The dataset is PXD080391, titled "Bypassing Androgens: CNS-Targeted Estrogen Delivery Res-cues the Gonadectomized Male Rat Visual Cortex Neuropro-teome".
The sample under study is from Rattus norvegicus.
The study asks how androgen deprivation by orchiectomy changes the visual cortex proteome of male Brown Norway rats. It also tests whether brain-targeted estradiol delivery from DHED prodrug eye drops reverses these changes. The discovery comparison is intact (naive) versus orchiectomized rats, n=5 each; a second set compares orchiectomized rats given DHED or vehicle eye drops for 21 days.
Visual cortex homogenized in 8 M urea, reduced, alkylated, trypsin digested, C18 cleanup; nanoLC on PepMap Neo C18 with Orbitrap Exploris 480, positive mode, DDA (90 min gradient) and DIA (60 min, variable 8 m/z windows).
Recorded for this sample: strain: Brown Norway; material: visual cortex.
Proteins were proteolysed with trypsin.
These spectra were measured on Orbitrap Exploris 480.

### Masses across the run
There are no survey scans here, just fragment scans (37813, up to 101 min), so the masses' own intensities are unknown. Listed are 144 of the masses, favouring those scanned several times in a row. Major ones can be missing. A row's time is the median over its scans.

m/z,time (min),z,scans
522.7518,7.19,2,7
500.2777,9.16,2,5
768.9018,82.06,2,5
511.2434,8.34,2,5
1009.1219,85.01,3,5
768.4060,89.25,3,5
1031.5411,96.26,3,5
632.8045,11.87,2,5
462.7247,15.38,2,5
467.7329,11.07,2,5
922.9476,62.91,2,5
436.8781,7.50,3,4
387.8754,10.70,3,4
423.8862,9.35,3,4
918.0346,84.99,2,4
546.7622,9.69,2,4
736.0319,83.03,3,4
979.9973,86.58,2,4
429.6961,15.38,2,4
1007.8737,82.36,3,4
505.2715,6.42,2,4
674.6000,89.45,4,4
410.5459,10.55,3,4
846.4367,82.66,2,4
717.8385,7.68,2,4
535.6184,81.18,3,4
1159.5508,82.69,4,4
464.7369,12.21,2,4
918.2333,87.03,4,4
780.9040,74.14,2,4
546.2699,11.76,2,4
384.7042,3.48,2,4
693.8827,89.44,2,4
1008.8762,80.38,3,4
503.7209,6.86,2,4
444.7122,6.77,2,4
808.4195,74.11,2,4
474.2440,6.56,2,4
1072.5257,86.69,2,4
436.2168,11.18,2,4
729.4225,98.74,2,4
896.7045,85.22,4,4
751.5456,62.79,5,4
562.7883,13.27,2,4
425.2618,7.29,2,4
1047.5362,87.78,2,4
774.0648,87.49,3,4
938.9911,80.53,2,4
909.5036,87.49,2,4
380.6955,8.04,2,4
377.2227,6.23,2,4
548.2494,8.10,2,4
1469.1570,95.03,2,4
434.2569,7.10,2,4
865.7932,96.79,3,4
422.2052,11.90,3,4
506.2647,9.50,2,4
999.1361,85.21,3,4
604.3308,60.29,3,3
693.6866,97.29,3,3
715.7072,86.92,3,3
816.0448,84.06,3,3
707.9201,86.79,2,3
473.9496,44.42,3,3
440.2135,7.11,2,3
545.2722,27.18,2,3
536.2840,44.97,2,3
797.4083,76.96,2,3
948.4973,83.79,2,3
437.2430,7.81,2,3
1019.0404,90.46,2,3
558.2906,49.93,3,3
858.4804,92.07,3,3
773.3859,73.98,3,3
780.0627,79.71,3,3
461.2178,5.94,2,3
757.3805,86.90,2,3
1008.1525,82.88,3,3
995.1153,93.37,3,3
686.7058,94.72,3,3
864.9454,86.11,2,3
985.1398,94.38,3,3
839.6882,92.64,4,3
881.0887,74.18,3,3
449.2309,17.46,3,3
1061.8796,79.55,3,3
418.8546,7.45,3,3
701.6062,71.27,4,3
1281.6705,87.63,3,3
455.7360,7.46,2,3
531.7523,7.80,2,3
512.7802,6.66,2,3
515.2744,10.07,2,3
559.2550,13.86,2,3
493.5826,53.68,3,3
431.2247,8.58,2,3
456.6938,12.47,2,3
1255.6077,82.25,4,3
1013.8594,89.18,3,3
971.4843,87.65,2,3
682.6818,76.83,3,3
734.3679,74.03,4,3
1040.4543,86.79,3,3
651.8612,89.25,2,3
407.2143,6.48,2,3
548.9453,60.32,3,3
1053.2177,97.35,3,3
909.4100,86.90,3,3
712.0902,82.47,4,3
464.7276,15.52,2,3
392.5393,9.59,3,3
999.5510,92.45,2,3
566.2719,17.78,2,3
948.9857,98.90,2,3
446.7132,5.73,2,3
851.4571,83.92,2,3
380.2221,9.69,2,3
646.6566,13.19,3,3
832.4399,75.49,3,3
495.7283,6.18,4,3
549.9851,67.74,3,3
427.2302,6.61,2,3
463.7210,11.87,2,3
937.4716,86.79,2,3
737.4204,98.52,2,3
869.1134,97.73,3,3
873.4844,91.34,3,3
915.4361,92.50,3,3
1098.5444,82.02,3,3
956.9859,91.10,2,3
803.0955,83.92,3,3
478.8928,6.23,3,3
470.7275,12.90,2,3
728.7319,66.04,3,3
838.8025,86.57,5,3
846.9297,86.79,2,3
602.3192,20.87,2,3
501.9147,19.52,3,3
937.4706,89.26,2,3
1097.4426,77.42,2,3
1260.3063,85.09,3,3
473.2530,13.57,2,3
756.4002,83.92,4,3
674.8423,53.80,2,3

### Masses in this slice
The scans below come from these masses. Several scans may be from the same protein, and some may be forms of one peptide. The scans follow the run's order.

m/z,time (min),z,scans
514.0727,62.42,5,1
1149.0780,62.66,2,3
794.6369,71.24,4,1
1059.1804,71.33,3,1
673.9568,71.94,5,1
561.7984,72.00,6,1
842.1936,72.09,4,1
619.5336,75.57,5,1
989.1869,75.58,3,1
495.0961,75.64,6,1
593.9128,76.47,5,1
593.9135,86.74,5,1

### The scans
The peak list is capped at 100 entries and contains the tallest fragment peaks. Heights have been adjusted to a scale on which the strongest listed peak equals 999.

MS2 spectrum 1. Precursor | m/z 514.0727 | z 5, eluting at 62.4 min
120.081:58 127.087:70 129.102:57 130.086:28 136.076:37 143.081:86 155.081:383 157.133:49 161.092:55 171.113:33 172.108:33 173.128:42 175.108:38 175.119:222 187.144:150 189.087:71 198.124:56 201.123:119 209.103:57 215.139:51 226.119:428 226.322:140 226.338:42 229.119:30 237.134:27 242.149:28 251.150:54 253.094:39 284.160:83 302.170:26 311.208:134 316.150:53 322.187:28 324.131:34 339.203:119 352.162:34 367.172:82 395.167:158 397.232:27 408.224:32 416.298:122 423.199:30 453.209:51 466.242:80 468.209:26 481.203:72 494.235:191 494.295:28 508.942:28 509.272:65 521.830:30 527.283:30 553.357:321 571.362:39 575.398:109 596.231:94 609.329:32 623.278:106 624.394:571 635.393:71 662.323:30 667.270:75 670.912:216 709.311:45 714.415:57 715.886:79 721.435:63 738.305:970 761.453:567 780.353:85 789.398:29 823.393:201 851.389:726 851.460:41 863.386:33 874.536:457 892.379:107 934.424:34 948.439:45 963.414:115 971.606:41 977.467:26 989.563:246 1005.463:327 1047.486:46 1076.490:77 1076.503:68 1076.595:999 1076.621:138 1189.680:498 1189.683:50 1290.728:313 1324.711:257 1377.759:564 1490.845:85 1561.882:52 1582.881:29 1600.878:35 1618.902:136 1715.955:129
Fragment matches: y1 +R (175.119), y3 +KL (416.298), y4 +H (553.357), y5 +A (624.394), y6 +H (761.453), y7 +L (874.536), y8 +D (989.563), y9 +S (1076.595), y10 +L (1189.680), y10 3+ (397.232), y11 +T (1290.728), y12 +S (1377.759), y13 +L (1490.845), y14 +A (1561.882), y15 +G (1618.902), y16 +P (1715.955), b2 +AA (143.081), b4 +DH (395.167), b5 +V (494.235), b6 +E (623.278), b7 +D (738.305), b8 +L (851.389), b9 +P (948.439), b10 +G (1005.463), b11 +A (1076.503), b16 2+ (789.398), y15-H2O (1600.878), a4 (367.172), a5 (466.242), a8 (823.393), a10 (977.467), internal PG-CO (127.087), internal PG (155.081), internal ST-CO (161.092), internal LS-CO (173.128), internal TL-CO (187.144), internal ST (189.087), internal LS (201.123), internal HA (209.103), internal TL (215.139), internal PGA (226.119), internal VE (229.119), internal HV (237.134), internal GAL (242.149), internal LH (251.150), internal DH (253.094), internal LST-H2O (284.160), internal LST (302.170), internal LSD (316.150), internal LHA (322.187), internal ADH (324.131), internal LPGA (339.203), internal DHV (352.162), internal ADHV (423.199), internal SDLH (453.209), internal DHVE (481.203), internal PGALST (527.283)
Proposed sequence: AADHVEDLPGALSTLSDLHAHKLR (confident, 99%)
From: Hemoglobin subunit alpha-1/2 (Hba1, P01946) (or a close relative)

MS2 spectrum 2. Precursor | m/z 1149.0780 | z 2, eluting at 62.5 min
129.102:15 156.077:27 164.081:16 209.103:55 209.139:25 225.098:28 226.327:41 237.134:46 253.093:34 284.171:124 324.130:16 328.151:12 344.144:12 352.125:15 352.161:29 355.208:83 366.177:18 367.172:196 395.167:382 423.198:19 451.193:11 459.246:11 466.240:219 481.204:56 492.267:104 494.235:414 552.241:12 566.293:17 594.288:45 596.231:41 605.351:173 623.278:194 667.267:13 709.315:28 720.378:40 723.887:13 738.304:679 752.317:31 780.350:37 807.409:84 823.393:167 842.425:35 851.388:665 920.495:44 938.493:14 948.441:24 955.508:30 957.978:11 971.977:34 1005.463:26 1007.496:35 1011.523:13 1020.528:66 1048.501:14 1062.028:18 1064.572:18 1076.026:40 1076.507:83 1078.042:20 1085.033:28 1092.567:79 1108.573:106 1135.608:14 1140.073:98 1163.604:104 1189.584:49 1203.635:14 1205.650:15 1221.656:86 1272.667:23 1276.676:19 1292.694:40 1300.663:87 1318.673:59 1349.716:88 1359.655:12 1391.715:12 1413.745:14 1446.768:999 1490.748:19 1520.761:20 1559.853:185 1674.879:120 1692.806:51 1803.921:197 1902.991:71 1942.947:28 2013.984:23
Against scan 1, this peptide measures about 269.19 Da lighter. Shared peaks include scan 1's b4, b5, b6, b7, b8, b9, b10 and b11. Shifted by that mass: scan 1's y4 to 284.171 (y2 here), y5 to 355.208 (y3 here), y6 to 492.267 (y4 here), y7 to 605.351 (y5 here), y8 to 720.378 (y6 here).
Fragment matches: y2 +HK (284.171), y3 +A (355.208), y4 +H (492.267), y5 +L (605.351), y6 +D (720.378), y7 +S (807.409), y8 +L (920.495), y10 +ST (1108.573), y11 +L (1221.656), y12 +A (1292.694), y13 +G (1349.716), y14 +P (1446.768), y14 2+ (723.887), y15 +L (1559.853), y16 +D (1674.879), y17 +E (1803.921), y18 +V (1902.991), y19 2+ +H (1020.528), y20 2+ +D (1078.042), b4 (395.167), b5 +V (494.235), b6 +E (623.278), b7 +D (738.304), b8 +L (851.388), b9 +P (948.441), b10 +G (1005.463), b11 +A (1076.507), b12 +L (1189.584), b15 +STL (1490.748), b17 +SD (1692.806), b19 +LH (1942.947), b19 2+ (971.977), b20 +A (2013.984), b20 2+ (1007.496), b21 2+ +H (1076.026), y1-H2O (129.102), y19-H2O 2+ (1011.523), b14-H2O (1359.655), a4 (367.172), a5 (466.240), a8 (823.393), a11 (1048.501), p-H2O 2+ (1140.073), internal HA (209.103), internal HV-CO (209.139), internal DH-CO (225.098), internal HV (237.134), internal DH (253.093), internal ADH (324.130), internal VED (344.144), internal DHV (352.161), internal HVE (366.177), internal ADHV (423.198), internal LHAH (459.246), internal DHVE (481.204)
Proposed sequence: AADHVEDLPGALSTLSDLHAHK (confident, 99%)
From: Hemoglobin subunit alpha-1/2 (Hba1, P01946) (or a close relative)

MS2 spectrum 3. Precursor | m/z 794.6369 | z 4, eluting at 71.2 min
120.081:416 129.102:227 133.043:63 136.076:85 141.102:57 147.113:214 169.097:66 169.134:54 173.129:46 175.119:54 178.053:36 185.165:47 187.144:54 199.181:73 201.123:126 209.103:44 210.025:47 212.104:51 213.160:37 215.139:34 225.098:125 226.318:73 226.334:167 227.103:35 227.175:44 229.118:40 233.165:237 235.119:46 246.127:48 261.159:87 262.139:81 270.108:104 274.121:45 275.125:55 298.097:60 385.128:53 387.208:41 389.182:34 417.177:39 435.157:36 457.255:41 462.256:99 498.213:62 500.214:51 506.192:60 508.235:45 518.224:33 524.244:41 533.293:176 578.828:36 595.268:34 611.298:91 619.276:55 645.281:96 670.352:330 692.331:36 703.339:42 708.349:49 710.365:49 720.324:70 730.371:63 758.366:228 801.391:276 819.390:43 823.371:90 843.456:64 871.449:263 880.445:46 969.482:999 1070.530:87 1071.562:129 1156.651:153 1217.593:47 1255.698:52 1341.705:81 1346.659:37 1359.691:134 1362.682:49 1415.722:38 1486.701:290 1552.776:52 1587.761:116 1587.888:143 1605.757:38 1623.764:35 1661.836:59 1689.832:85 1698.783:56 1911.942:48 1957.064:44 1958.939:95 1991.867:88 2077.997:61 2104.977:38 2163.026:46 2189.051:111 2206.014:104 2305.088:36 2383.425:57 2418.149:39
Fragment matches: y1 +K (147.113), y2 +D (262.139), y4 +SL (462.256), y5 +A (533.293), y6 +H (670.352), y7 +M (801.391), y9 +PA (969.482), y10 +T (1070.530), y11 +F (1217.593), y14 +PGD (1486.701), y15 +H (1623.764), y18 +AC(cam)H (1991.867), y19 +L (2104.977), y20 +T (2206.014), y21 +V (2305.088), y22 +L (2418.149), b2 +FL (261.159), b5 +SHC(cam) (645.281), b6 +L (758.366), b7 +L (871.449), b9 +VT (1071.562), b11 +LA (1255.698), b12 +C(cam) (1415.722), b13 +H (1552.776), b14 +H (1689.832), b17 +PGD (1958.939), y1-H2O (129.102), y15-H2O (1605.757), b19-H2O (2189.051), a2 (233.165), a6 (730.371), a7 (843.456), a14 (1661.836), internal PA-CO (141.102), internal PA (169.097), internal LS-CO (173.129), internal LV-CO (185.165), internal TL-CO (187.144), internal LL-CO (199.181), internal LS (201.123), internal HA (209.103), internal LV (213.160), internal TL (215.139), internal SH (225.098), internal LL (227.175), internal LD (229.118), internal HP (235.119), internal C(cam)L-CO (246.127), internal PGD (270.108), internal C(cam)L (274.121), internal HH (275.125), internal HC(cam) (298.097), internal SHC(cam) (385.128), internal C(cam)LL (387.208), internal PGDF (417.177), internal C(cam)HH (435.157), internal LSHC(cam) (498.213), internal AC(cam)HH (506.192), internal PAMHA (508.235), internal PGDFT (518.224), internal PAMHAS (595.268), Imm-F (120.081), Imm-C(cam) (133.043)
Proposed sequence: FLSHC(cam)LLVTLAC(cam)HHPGDFTPAMHASLDK (confident, 99%)
From: Hemoglobin subunit alpha-1/2 (Hba1, P01946) (or a close relative)

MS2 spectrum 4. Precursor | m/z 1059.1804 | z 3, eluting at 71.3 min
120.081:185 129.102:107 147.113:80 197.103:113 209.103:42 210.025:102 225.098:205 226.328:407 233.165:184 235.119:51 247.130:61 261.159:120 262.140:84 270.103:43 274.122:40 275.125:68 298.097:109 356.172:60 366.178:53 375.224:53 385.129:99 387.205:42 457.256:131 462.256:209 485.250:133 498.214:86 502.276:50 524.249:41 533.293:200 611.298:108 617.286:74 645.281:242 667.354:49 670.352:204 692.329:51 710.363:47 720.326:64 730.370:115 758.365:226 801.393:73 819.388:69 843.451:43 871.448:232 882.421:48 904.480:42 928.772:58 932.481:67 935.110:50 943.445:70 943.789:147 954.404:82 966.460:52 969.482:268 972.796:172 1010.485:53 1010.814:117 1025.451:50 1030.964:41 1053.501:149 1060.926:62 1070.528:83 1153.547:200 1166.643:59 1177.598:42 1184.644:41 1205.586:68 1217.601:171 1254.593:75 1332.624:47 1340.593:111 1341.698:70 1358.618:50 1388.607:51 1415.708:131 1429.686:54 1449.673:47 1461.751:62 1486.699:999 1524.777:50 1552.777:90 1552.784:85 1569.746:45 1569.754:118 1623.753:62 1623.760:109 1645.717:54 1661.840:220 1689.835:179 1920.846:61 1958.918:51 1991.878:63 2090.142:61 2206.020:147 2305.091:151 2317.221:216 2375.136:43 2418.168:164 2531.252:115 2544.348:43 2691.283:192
Same neutral mass as scan 3, in a different charge state and at about the same time. Shared peaks include scan 3's y10, y11, y14, y15, y18, y20, y21 and y22.
Fragment matches: y1 +K (147.113), y2 +D (262.140), y3 +L (375.224), y4 +S (462.256), y5 +A (533.293), y6 +H (670.352), y7 +M (801.393), y9 +PA (969.482), y10 +T (1070.528), y11 +F (1217.601), y12 +D (1332.624), y14 +PG (1486.699), y15 +H (1623.760), y17 +C(cam)H (1920.846), y18 +A (1991.878), y20 +TL (2206.020), y21 +V (2305.091), y22 +L (2418.168), y23 +L (2531.252), y24 +C(cam) (2691.283), b2 +FL (261.159), b4 +SH (485.250), b5 +C(cam) (645.281), b6 +L (758.365), b7 +L (871.448), b10 +VTL (1184.644), b12 +AC(cam) (1415.708), b13 +H (1552.777), b14 +H (1689.835), b18 2+ (1053.501), b21 +TPA (2375.136), y1-H2O (129.102), y26-NH3 2+ (1449.673), b10-H2O (1166.643), a2 (233.165), a4 (457.256), a5 (617.286), a6 (730.370), a7 (843.451), a13 (1524.777), a14 (1661.840), internal SH-CO (197.103), internal HA (209.103), internal SH (225.098), internal HP (235.119), internal HH-CO (247.130), internal HC(cam)-CO (270.103), internal C(cam)L (274.122), internal HH (275.125), internal HC(cam) (298.097), internal SHC(cam) (385.129), internal C(cam)LL (387.205), internal LSHC(cam) (498.214), Imm-F (120.081)
Proposed sequence: FLSHC(cam)LLVTLAC(cam)HHPGDFTPAMHASLDK (confident, 99%)
From: Hemoglobin subunit alpha-1/2 (Hba1, P01946) (or a close relative)

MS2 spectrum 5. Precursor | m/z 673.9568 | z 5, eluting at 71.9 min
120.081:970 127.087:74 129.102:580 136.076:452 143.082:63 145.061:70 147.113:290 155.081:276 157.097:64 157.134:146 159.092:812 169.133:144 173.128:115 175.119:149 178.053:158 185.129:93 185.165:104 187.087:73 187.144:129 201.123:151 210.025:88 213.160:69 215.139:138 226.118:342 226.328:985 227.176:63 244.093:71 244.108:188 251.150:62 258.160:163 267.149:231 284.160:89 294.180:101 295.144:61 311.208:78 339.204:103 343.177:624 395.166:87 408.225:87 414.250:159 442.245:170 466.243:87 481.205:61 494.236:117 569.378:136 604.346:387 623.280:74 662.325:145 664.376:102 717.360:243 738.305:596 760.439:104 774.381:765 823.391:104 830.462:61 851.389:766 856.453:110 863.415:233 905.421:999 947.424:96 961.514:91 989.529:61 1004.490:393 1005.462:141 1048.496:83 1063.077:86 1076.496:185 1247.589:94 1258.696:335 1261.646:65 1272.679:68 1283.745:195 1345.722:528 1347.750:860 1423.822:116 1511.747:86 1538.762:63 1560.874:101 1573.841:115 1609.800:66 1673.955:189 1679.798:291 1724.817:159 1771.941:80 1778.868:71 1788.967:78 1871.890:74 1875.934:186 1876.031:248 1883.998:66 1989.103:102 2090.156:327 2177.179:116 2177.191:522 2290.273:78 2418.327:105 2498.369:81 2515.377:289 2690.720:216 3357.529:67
Relative to scan 1, this peptide measures about 799.42 Da heavier. Shared peaks include scan 1's b2, b4, b5, b6, b7, b8, b10 and b11. Moved by the same mass: scan 1's y5 to 1423.822 (y12 here), y6 to 1560.874 (y13 here), y7 to 1673.955 (y14 here), y9 to 1876.031 (y16 here), y10 to 1989.103 (y17 here).
Fragment matches: y1 +K (147.113), y2 +F (294.180), y3 +N (408.225), y5 +PV (604.346), y12 (1423.822), y13 +H (1560.874), y14 +L (1673.955), y16 +SD (1876.031), y17 +L (1989.103), y18 +T (2090.156), y19 +S (2177.179), y20 +L (2290.273), y22 +GA (2418.327), y23 +P (2515.377), b2 +AA (143.082), b4 +DH (395.166), b5 +V (494.236), b6 +E (623.280), b7 +D (738.305), b8 +L (851.389), b10 +PG (1005.462), b11 +A (1076.496), y1-H2O (129.102), y23-NH3 (2498.369), a5 (466.243), a8 (823.391), internal PGA (226.118), internal LPGA (339.204), internal DHVE (481.205), Imm-F (120.081)
Proposed sequence: AADHVEDLPGALSTLSDLHAHKLRVDPVNFK (confident, 99%)
From: Hemoglobin subunit alpha-1/2 (Hba1, P01946) (or a close relative)
Probable second peptide in the scan: VGWVMGPDNIMK/2 at m/z 673.83, with b2 (157.097), b3 (343.177), b4 (442.245), y6 (717.360), y7 (774.381), y8 (905.421), y9 (1004.490), y11 (1247.589)

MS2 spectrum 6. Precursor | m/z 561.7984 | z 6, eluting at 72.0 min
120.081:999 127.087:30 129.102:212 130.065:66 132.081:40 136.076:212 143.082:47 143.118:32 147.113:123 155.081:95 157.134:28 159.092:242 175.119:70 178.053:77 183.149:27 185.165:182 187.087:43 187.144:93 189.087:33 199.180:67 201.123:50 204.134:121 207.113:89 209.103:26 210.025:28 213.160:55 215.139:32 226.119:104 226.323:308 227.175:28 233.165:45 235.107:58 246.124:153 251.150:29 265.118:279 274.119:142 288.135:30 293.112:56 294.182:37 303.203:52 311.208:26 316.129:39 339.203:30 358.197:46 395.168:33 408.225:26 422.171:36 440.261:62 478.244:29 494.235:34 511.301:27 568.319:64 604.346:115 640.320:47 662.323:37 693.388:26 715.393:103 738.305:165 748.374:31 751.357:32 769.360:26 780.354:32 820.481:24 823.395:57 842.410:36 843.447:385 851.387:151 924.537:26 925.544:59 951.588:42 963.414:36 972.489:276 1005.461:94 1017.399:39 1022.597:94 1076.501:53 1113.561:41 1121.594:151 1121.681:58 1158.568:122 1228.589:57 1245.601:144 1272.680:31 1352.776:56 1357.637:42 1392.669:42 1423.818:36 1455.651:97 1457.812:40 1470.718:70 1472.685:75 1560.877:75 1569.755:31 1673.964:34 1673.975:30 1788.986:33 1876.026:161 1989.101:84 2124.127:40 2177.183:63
The same neutral mass as scan 5, at another charge and at about the same time. The peaks in common include that scan's y3, y5, y12, y13, y14, y16, y17 and y19.
Fragment matches: y1 +K (147.113), y2 +F (294.182), y3 +N (408.225), y5 +PV (604.346), y11 (1352.776), y12 +A (1423.818), y13 +H (1560.877), y14 +L (1673.964), y15 +D (1788.986), y16 +S (1876.026), y17 +L (1989.101), y19 +ST (2177.183), b2 +AA (143.082), b4 +DH (395.168), b5 +V (494.235), b7 +ED (738.305), b8 +L (851.387), b10 +PG (1005.461), b11 +A (1076.501), y1-H2O (129.102), a8 (823.395), internal PGA (226.119), internal LPGA (339.203), Imm-F (120.081)
Proposed sequence: AADHVEDLPGALSTLSDLHAHKLRVDPVNFK (confident, 99%)
From: Hemoglobin subunit alpha-1/2 (Hba1, P01946) (or a close relative)
Probable second peptide in the scan: EYFSWEGAFQHVGK/3 at m/z 562.26, with y2 (204.134), b2 (293.112), y3 (303.203), y4 (440.261), y5 (568.319), y6 (715.393), y8 (843.447), y9 (972.489), y10 (1158.568), y11 (1245.601), y12 (1392.669)

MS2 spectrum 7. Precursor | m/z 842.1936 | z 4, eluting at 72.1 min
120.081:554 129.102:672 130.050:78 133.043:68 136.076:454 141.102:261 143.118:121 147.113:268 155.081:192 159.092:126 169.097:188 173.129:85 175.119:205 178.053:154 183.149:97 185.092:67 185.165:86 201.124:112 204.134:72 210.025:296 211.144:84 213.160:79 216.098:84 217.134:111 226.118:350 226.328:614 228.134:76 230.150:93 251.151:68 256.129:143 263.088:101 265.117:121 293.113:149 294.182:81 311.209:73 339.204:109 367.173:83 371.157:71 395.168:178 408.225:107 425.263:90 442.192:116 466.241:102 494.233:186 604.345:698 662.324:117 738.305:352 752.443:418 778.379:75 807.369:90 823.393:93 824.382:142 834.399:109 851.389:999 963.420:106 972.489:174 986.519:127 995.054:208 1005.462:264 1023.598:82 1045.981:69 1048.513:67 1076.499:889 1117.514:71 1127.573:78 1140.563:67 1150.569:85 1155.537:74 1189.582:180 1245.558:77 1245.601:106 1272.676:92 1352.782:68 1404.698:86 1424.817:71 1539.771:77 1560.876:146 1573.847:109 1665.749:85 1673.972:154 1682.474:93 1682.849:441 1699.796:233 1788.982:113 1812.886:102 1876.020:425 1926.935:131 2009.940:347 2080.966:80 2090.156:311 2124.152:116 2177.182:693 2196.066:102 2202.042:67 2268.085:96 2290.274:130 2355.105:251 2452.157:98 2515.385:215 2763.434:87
Same neutral mass as scan 6, at another charge and at about the same time. The peaks in common include scan 6's y3, y5, y11, y13, y14, y15, y16 and y19.
Fragment matches: y1 +K (147.113), y2 +F (294.182), y3 +N (408.225), y5 +PV (604.345), y11 (1352.782), y13 +HA (1560.876), y14 +L (1673.972), y15 +D (1788.982), y16 +S (1876.020), y17 2+ +L (995.054), y18 +T (2090.156), y19 +S (2177.182), y20 +L (2290.274), y23 +PGA (2515.385), b4 (395.168), b5 +V (494.233), b7 +ED (738.305), b8 +L (851.389), b10 +PG (1005.462), b11 +A (1076.499), b12 +L (1189.582), y1-H2O (129.102), a4 (367.173), a5 (466.241), a8 (823.393), a11 (1048.513), internal PGA (226.118), internal LPGA (339.204), Imm-F (120.081)
Proposed sequence: AADHVEDLPGALSTLSDLHAHKLRVDPVNFK (confident, 99%)
From: Hemoglobin subunit alpha-1/2 (Hba1, P01946) (or a close relative)

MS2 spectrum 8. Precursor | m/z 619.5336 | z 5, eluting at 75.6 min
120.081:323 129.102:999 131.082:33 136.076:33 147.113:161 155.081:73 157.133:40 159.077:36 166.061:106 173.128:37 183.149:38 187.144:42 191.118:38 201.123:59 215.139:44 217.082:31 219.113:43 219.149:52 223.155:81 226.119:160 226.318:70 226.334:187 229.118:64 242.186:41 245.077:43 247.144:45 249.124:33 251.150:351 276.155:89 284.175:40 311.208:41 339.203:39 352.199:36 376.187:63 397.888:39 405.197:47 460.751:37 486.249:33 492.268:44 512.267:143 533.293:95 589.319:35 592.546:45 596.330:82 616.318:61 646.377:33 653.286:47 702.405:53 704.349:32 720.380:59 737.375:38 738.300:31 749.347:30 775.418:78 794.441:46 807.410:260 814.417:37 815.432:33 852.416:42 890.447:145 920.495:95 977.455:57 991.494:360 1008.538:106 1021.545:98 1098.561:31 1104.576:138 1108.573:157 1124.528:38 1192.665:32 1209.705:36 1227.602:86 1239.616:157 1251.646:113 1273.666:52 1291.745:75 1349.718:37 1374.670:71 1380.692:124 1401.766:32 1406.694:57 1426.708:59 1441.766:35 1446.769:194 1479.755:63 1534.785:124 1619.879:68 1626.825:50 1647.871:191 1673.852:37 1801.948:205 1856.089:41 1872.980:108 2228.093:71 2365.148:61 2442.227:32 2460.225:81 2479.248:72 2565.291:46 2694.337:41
Against scan 2, this peptide measures about 796.49 Da heavier. Recurring here: that scan's y2, y4, y6, y7, y8, y10, y13 and y14. Moved by the same mass: scan 2's b7 to 1534.785 (b15 here), b8 to 1647.871 (b16 here), b10 to 1801.948 (b18 here), b11 to 1872.980 (b19 here).
Fragment matches: y1 +K (147.113), y2 +H (284.175), y4 +HA (492.268), y6 +DL (720.380), y7 +S (807.410), y8 +L (920.495), y8 2+ (460.751), y9 +T (1021.545), y10 +S (1108.573), y13 +GAL (1349.718), y14 +P (1446.769), b11 3+ (352.199), b12 2+ +H (596.330), b12 3+ (397.888), b15 +VED (1534.785), b15 3+ (512.267), b16 +L (1647.871), b18 +PG (1801.948), b19 +A (1872.980), y1-H2O (129.102), y24-NH3 (2479.248), b16-H2O 2+ (815.432), a16 (1619.879), internal PGA (226.119), internal LPGA (339.203)
Proposed sequence: KVADALAKAADHVEDLPGALSTLSDLHAHK (confident, 99%)
From: Hemoglobin subunit alpha-1/2 (Hba1, P01946) (or a close relative)

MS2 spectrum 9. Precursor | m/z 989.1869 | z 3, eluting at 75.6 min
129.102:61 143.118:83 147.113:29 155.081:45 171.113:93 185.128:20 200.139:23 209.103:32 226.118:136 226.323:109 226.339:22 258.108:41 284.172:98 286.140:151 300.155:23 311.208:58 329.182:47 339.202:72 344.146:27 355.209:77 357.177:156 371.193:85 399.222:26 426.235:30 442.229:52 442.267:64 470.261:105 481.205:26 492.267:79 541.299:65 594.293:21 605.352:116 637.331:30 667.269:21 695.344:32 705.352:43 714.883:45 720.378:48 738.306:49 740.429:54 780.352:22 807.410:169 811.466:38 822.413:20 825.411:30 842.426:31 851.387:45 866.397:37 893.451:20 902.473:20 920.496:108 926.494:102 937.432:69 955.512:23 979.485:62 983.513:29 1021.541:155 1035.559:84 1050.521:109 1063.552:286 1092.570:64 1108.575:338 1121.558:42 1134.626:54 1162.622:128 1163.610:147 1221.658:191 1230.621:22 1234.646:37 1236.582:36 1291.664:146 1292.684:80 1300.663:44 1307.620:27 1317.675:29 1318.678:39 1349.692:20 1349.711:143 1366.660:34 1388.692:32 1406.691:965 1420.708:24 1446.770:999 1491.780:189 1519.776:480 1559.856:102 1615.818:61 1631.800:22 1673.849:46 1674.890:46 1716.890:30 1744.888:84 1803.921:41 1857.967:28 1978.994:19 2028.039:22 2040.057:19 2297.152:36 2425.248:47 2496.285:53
Against scan 8, this peptide measures about 128.09 Da lighter. The peaks in common include that scan's y4, y6, y7, y8, y9, y10, y13 and y14. Shifted by that mass: that scan's b15 to 1406.691 (b14 here), b16 to 1519.776 (b15 here), b18 to 1673.849 (b17 here), b19 to 1744.888 (b18 here).
Fragment matches: y1 +K (147.113), y2 +H (284.172), y3 +A (355.209), y4 +H (492.267), y5 +L (605.352), y6 +D (720.378), y7 +S (807.410), y8 +L (920.496), y9 +T (1021.541), y10 +S (1108.575), y11 +L (1221.658), y12 +A (1292.684), y13 +G (1349.711), y14 +P (1446.770), y15 +L (1559.856), y16 +D (1674.890), y17 +E (1803.921), y17 2+ (902.473), y19 +HV (2040.057), y22 +AAD (2297.152), y23 +K (2425.248), y24 +A (2496.285), b2 +VA (171.113), b3 +D (286.140), b4 +A (357.177), b5 +L (470.261), b6 +A (541.299), b8 +KA (740.429), b9 +A (811.466), b10 +D (926.494), b11 +H (1063.552), b12 +V (1162.622), b13 +E (1291.664), b14 +D (1406.691), b15 +L (1519.776), b17 +PG (1673.849), b18 +A (1744.888), b19 +L (1857.967), y1-H2O (129.102), y14-H2O 2+ (714.883), b13-H2O 2+ (637.331), b14-H2O (1388.692), b21-H2O (2028.039), a2 (143.118), a4 (329.182), a5 (442.267), a11 (1035.559), a12 (1134.626), a15 (1491.780), a18 (1716.890), p-NH3 3+ (983.513), internal PG (155.081), internal AL (185.128), internal AK (200.139), internal HA (209.103), internal PGA (226.118), internal ADA (258.108), internal DAL (300.155), internal LPGA (339.202), internal VED (344.146), internal ADAL (371.193), internal PGALS (426.235), internal DHVE (481.205)
Proposed sequence: VADALAKAADHVEDLPGALSTLSDLHAHK (confident, 99%)
From: Hemoglobin subunit alpha-1/2 (Hba1, P01946) (or a close relative)

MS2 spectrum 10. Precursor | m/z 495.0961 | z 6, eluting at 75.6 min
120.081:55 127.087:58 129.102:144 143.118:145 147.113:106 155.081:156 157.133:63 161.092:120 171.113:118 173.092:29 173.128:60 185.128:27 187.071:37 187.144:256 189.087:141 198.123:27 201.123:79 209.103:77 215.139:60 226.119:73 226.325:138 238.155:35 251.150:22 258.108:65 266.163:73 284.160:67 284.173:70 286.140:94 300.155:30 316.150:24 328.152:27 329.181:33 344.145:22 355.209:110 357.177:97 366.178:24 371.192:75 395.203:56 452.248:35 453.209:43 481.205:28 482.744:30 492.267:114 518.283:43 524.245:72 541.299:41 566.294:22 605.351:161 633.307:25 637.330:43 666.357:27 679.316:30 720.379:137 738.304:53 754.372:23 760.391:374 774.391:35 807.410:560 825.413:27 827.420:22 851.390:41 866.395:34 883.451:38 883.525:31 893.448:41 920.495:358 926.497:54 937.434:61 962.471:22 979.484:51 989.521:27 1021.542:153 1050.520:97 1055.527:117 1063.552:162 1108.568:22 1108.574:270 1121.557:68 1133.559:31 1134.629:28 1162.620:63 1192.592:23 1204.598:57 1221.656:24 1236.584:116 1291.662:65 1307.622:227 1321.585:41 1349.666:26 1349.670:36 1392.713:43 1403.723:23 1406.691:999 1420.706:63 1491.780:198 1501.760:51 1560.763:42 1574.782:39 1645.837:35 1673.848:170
The same neutral mass as scan 9, in a different charge state and at about the same time. Recurring here: scan 9's y4, y5, y6, y7, y8, y9, y10 and y11.
Fragment matches: y1 +K (147.113), y2 +H (284.173), y3 +A (355.209), y4 +H (492.267), y5 +L (605.351), y6 +D (720.379), y7 +S (807.410), y8 +L (920.495), y9 +T (1021.542), y10 +S (1108.574), y11 +L (1221.656), b2 +VA (171.113), b3 +D (286.140), b4 +A (357.177), b6 +LA (541.299), b10 (926.497), b11 +H (1063.552), b12 +V (1162.620), b13 +E (1291.662), b14 +D (1406.691), b15 2+ +L (760.391), b17 +PG (1673.848), y1-H2O (129.102), y2-H2O (266.163), y7-H2O 2+ (395.203), y13-H2O 2+ (666.357), b5-H2O (452.248), b13-H2O 2+ (637.330), b15-H2O (1501.760), a2 (143.118), a4 (329.181), a12 (1134.629), internal PG-CO (127.087), internal PG (155.081), internal AL-CO (157.133), internal ST-CO (161.092), internal LS-CO (173.128), internal AL (185.128), internal AD (187.071), internal TL-CO (187.144), internal ST (189.087), internal LS (201.123), internal HA (209.103), internal TL (215.139), internal PGA (226.119), internal LH (251.150), internal ADA (258.108), internal DAL (300.155), internal LSD (316.150), internal VED (344.145), internal HVE (366.178), internal ADAL (371.192), internal SDLH (453.209), internal DHVE (481.205)
Proposed sequence: VADALAKAADHVEDLPGALSTLSDLHAHK (confident, 99%)
From: Hemoglobin subunit alpha-1/2 (Hba1, P01946) (or a close relative)

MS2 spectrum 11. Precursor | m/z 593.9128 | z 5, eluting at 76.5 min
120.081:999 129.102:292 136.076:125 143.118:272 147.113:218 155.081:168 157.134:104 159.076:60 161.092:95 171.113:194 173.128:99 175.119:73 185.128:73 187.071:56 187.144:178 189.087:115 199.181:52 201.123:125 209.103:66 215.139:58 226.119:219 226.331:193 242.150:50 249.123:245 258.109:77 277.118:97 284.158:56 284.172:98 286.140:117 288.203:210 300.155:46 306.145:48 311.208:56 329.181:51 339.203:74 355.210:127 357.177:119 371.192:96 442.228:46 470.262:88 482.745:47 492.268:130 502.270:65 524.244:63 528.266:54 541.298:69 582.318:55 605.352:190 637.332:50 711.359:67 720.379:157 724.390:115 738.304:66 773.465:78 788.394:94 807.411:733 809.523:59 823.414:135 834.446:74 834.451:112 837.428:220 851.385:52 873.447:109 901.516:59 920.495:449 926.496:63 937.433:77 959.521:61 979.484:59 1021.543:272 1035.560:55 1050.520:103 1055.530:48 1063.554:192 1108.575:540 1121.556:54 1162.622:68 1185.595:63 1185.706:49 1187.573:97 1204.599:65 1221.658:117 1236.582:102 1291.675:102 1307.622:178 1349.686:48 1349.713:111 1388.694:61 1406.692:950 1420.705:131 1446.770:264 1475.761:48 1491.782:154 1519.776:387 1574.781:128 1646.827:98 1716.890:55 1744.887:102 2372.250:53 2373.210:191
Same neutral mass as scan 10, at another charge. The peaks in common include that scan's y4, y5, y6, y7, y8, y9, y10 and y11.
Fragment matches: y1 +K (147.113), y2 +H (284.172), y3 +A (355.210), y4 +H (492.268), y5 +L (605.352), y6 +D (720.379), y7 +S (807.411), y8 +L (920.495), y9 +T (1021.543), y10 +S (1108.575), y11 +L (1221.658), y13 +GA (1349.713), y14 +P (1446.770), b2 +VA (171.113), b3 +D (286.140), b4 +A (357.177), b5 +L (470.262), b6 +A (541.298), b10 (926.496), b11 +H (1063.554), b12 +V (1162.622), b13 +E (1291.675), b14 +D (1406.692), b15 +L (1519.776), b17 2+ +PG (837.428), b18 +A (1744.887), y1-H2O (129.102), y9-H2O 2+ (502.270), b13-H2O 2+ (637.332), b14-H2O (1388.694), a2 (143.118), a4 (329.181), a11 (1035.560), a15 (1491.782), a18 (1716.890), internal PG (155.081), internal AL-CO (157.134), internal AD-CO (159.076), internal ST-CO (161.092), internal LS-CO (173.128), internal AL (185.128), internal AD (187.071), internal TL-CO (187.144), internal ST (189.087), internal LS (201.123), internal HA (209.103), internal TL (215.139), internal PGA (226.119), internal GAL (242.150), internal ADA (258.109), internal DAL (300.155), internal LPGA (339.203), internal ADAL (371.192)
Proposed sequence: VADALAKAADHVEDLPGALSTLSDLHAHK (confident, 99%)
From: Hemoglobin subunit alpha-1/2 (Hba1, P01946) (or a close relative)

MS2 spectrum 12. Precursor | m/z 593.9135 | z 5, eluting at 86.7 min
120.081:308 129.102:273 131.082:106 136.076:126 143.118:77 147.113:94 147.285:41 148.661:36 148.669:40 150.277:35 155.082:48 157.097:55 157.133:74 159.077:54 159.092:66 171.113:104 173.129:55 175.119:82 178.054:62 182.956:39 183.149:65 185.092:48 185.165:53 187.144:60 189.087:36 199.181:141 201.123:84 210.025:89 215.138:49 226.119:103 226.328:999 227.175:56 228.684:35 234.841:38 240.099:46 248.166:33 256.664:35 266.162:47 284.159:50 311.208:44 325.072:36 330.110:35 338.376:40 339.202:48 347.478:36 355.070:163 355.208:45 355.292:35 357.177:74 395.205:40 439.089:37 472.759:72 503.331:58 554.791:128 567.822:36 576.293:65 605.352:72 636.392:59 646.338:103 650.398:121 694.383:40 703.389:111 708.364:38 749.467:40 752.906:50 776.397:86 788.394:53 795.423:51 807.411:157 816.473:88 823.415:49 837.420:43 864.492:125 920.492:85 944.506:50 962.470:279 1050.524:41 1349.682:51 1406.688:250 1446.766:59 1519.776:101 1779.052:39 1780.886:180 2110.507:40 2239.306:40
The same neutral mass as scan 10, at another charge, but 11 min later. Recurring here: scan 10's b2, b4, b14, y1, y3, y5, y7 and y8.
Fragment matches: y1 +K (147.113), y3 +AH (355.208), y5 +LH (605.352), y7 +SD (807.411), y8 +L (920.492), y10 2+ +ST (554.791), y14 (1446.766), b2 +VA (171.113), b4 +DA (357.177), b13 2+ (646.338), b14 +D (1406.688), b15 +L (1519.776), b17 2+ +PG (837.420), y1-H2O (129.102), y2-H2O (266.162), y7-H2O 2+ (395.205), a2 (143.118)
Proposed sequence: VADALAKAADHVEDLPGALSTLSDLHAHK (probable, 90%)
From: Hemoglobin subunit alpha-1/2 (Hba1, P01946) (or a close relative)

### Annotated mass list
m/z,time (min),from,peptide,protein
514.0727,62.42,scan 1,AADHVEDLPGALSTLSDLHAHKLR,Hba1 (or a close relative)
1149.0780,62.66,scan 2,AADHVEDLPGALSTLSDLHAHK,Hba1 (or a close relative)
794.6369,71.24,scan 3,FLSHC(cam)LLVTLAC(cam)HHPGDFTPAMHASLDK,Hba1 (or a close relative)
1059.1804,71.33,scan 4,FLSHC(cam)LLVTLAC(cam)HHPGDFTPAMHASLDK,Hba1 (or a close relative)
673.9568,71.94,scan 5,AADHVEDLPGALSTLSDLHAHKLRVDPVNFK,Hba1 (or a close relative)
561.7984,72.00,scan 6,AADHVEDLPGALSTLSDLHAHKLRVDPVNFK,Hba1 (or a close relative)
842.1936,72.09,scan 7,AADHVEDLPGALSTLSDLHAHKLRVDPVNFK,Hba1 (or a close relative)
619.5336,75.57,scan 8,KVADALAKAADHVEDLPGALSTLSDLHAHK,Hba1 (or a close relative)
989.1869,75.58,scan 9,VADALAKAADHVEDLPGALSTLSDLHAHK,Hba1 (or a close relative)
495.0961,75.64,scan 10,VADALAKAADHVEDLPGALSTLSDLHAHK,Hba1 (or a close relative)
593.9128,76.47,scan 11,VADALAKAADHVEDLPGALSTLSDLHAHK,Hba1 (or a close relative)
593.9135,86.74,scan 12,VADALAKAADHVEDLPGALSTLSDLHAHK,Hba1 (or a close relative)

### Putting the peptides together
- Scans 1, 2, 3, 4, 5, 6, 7, 8, 9, 10, 11 and 12: 6 peptides of Hemoglobin subunit alpha-1/2 (Hba1, P01946). These scans cover residues 62-128 of its 142 residues.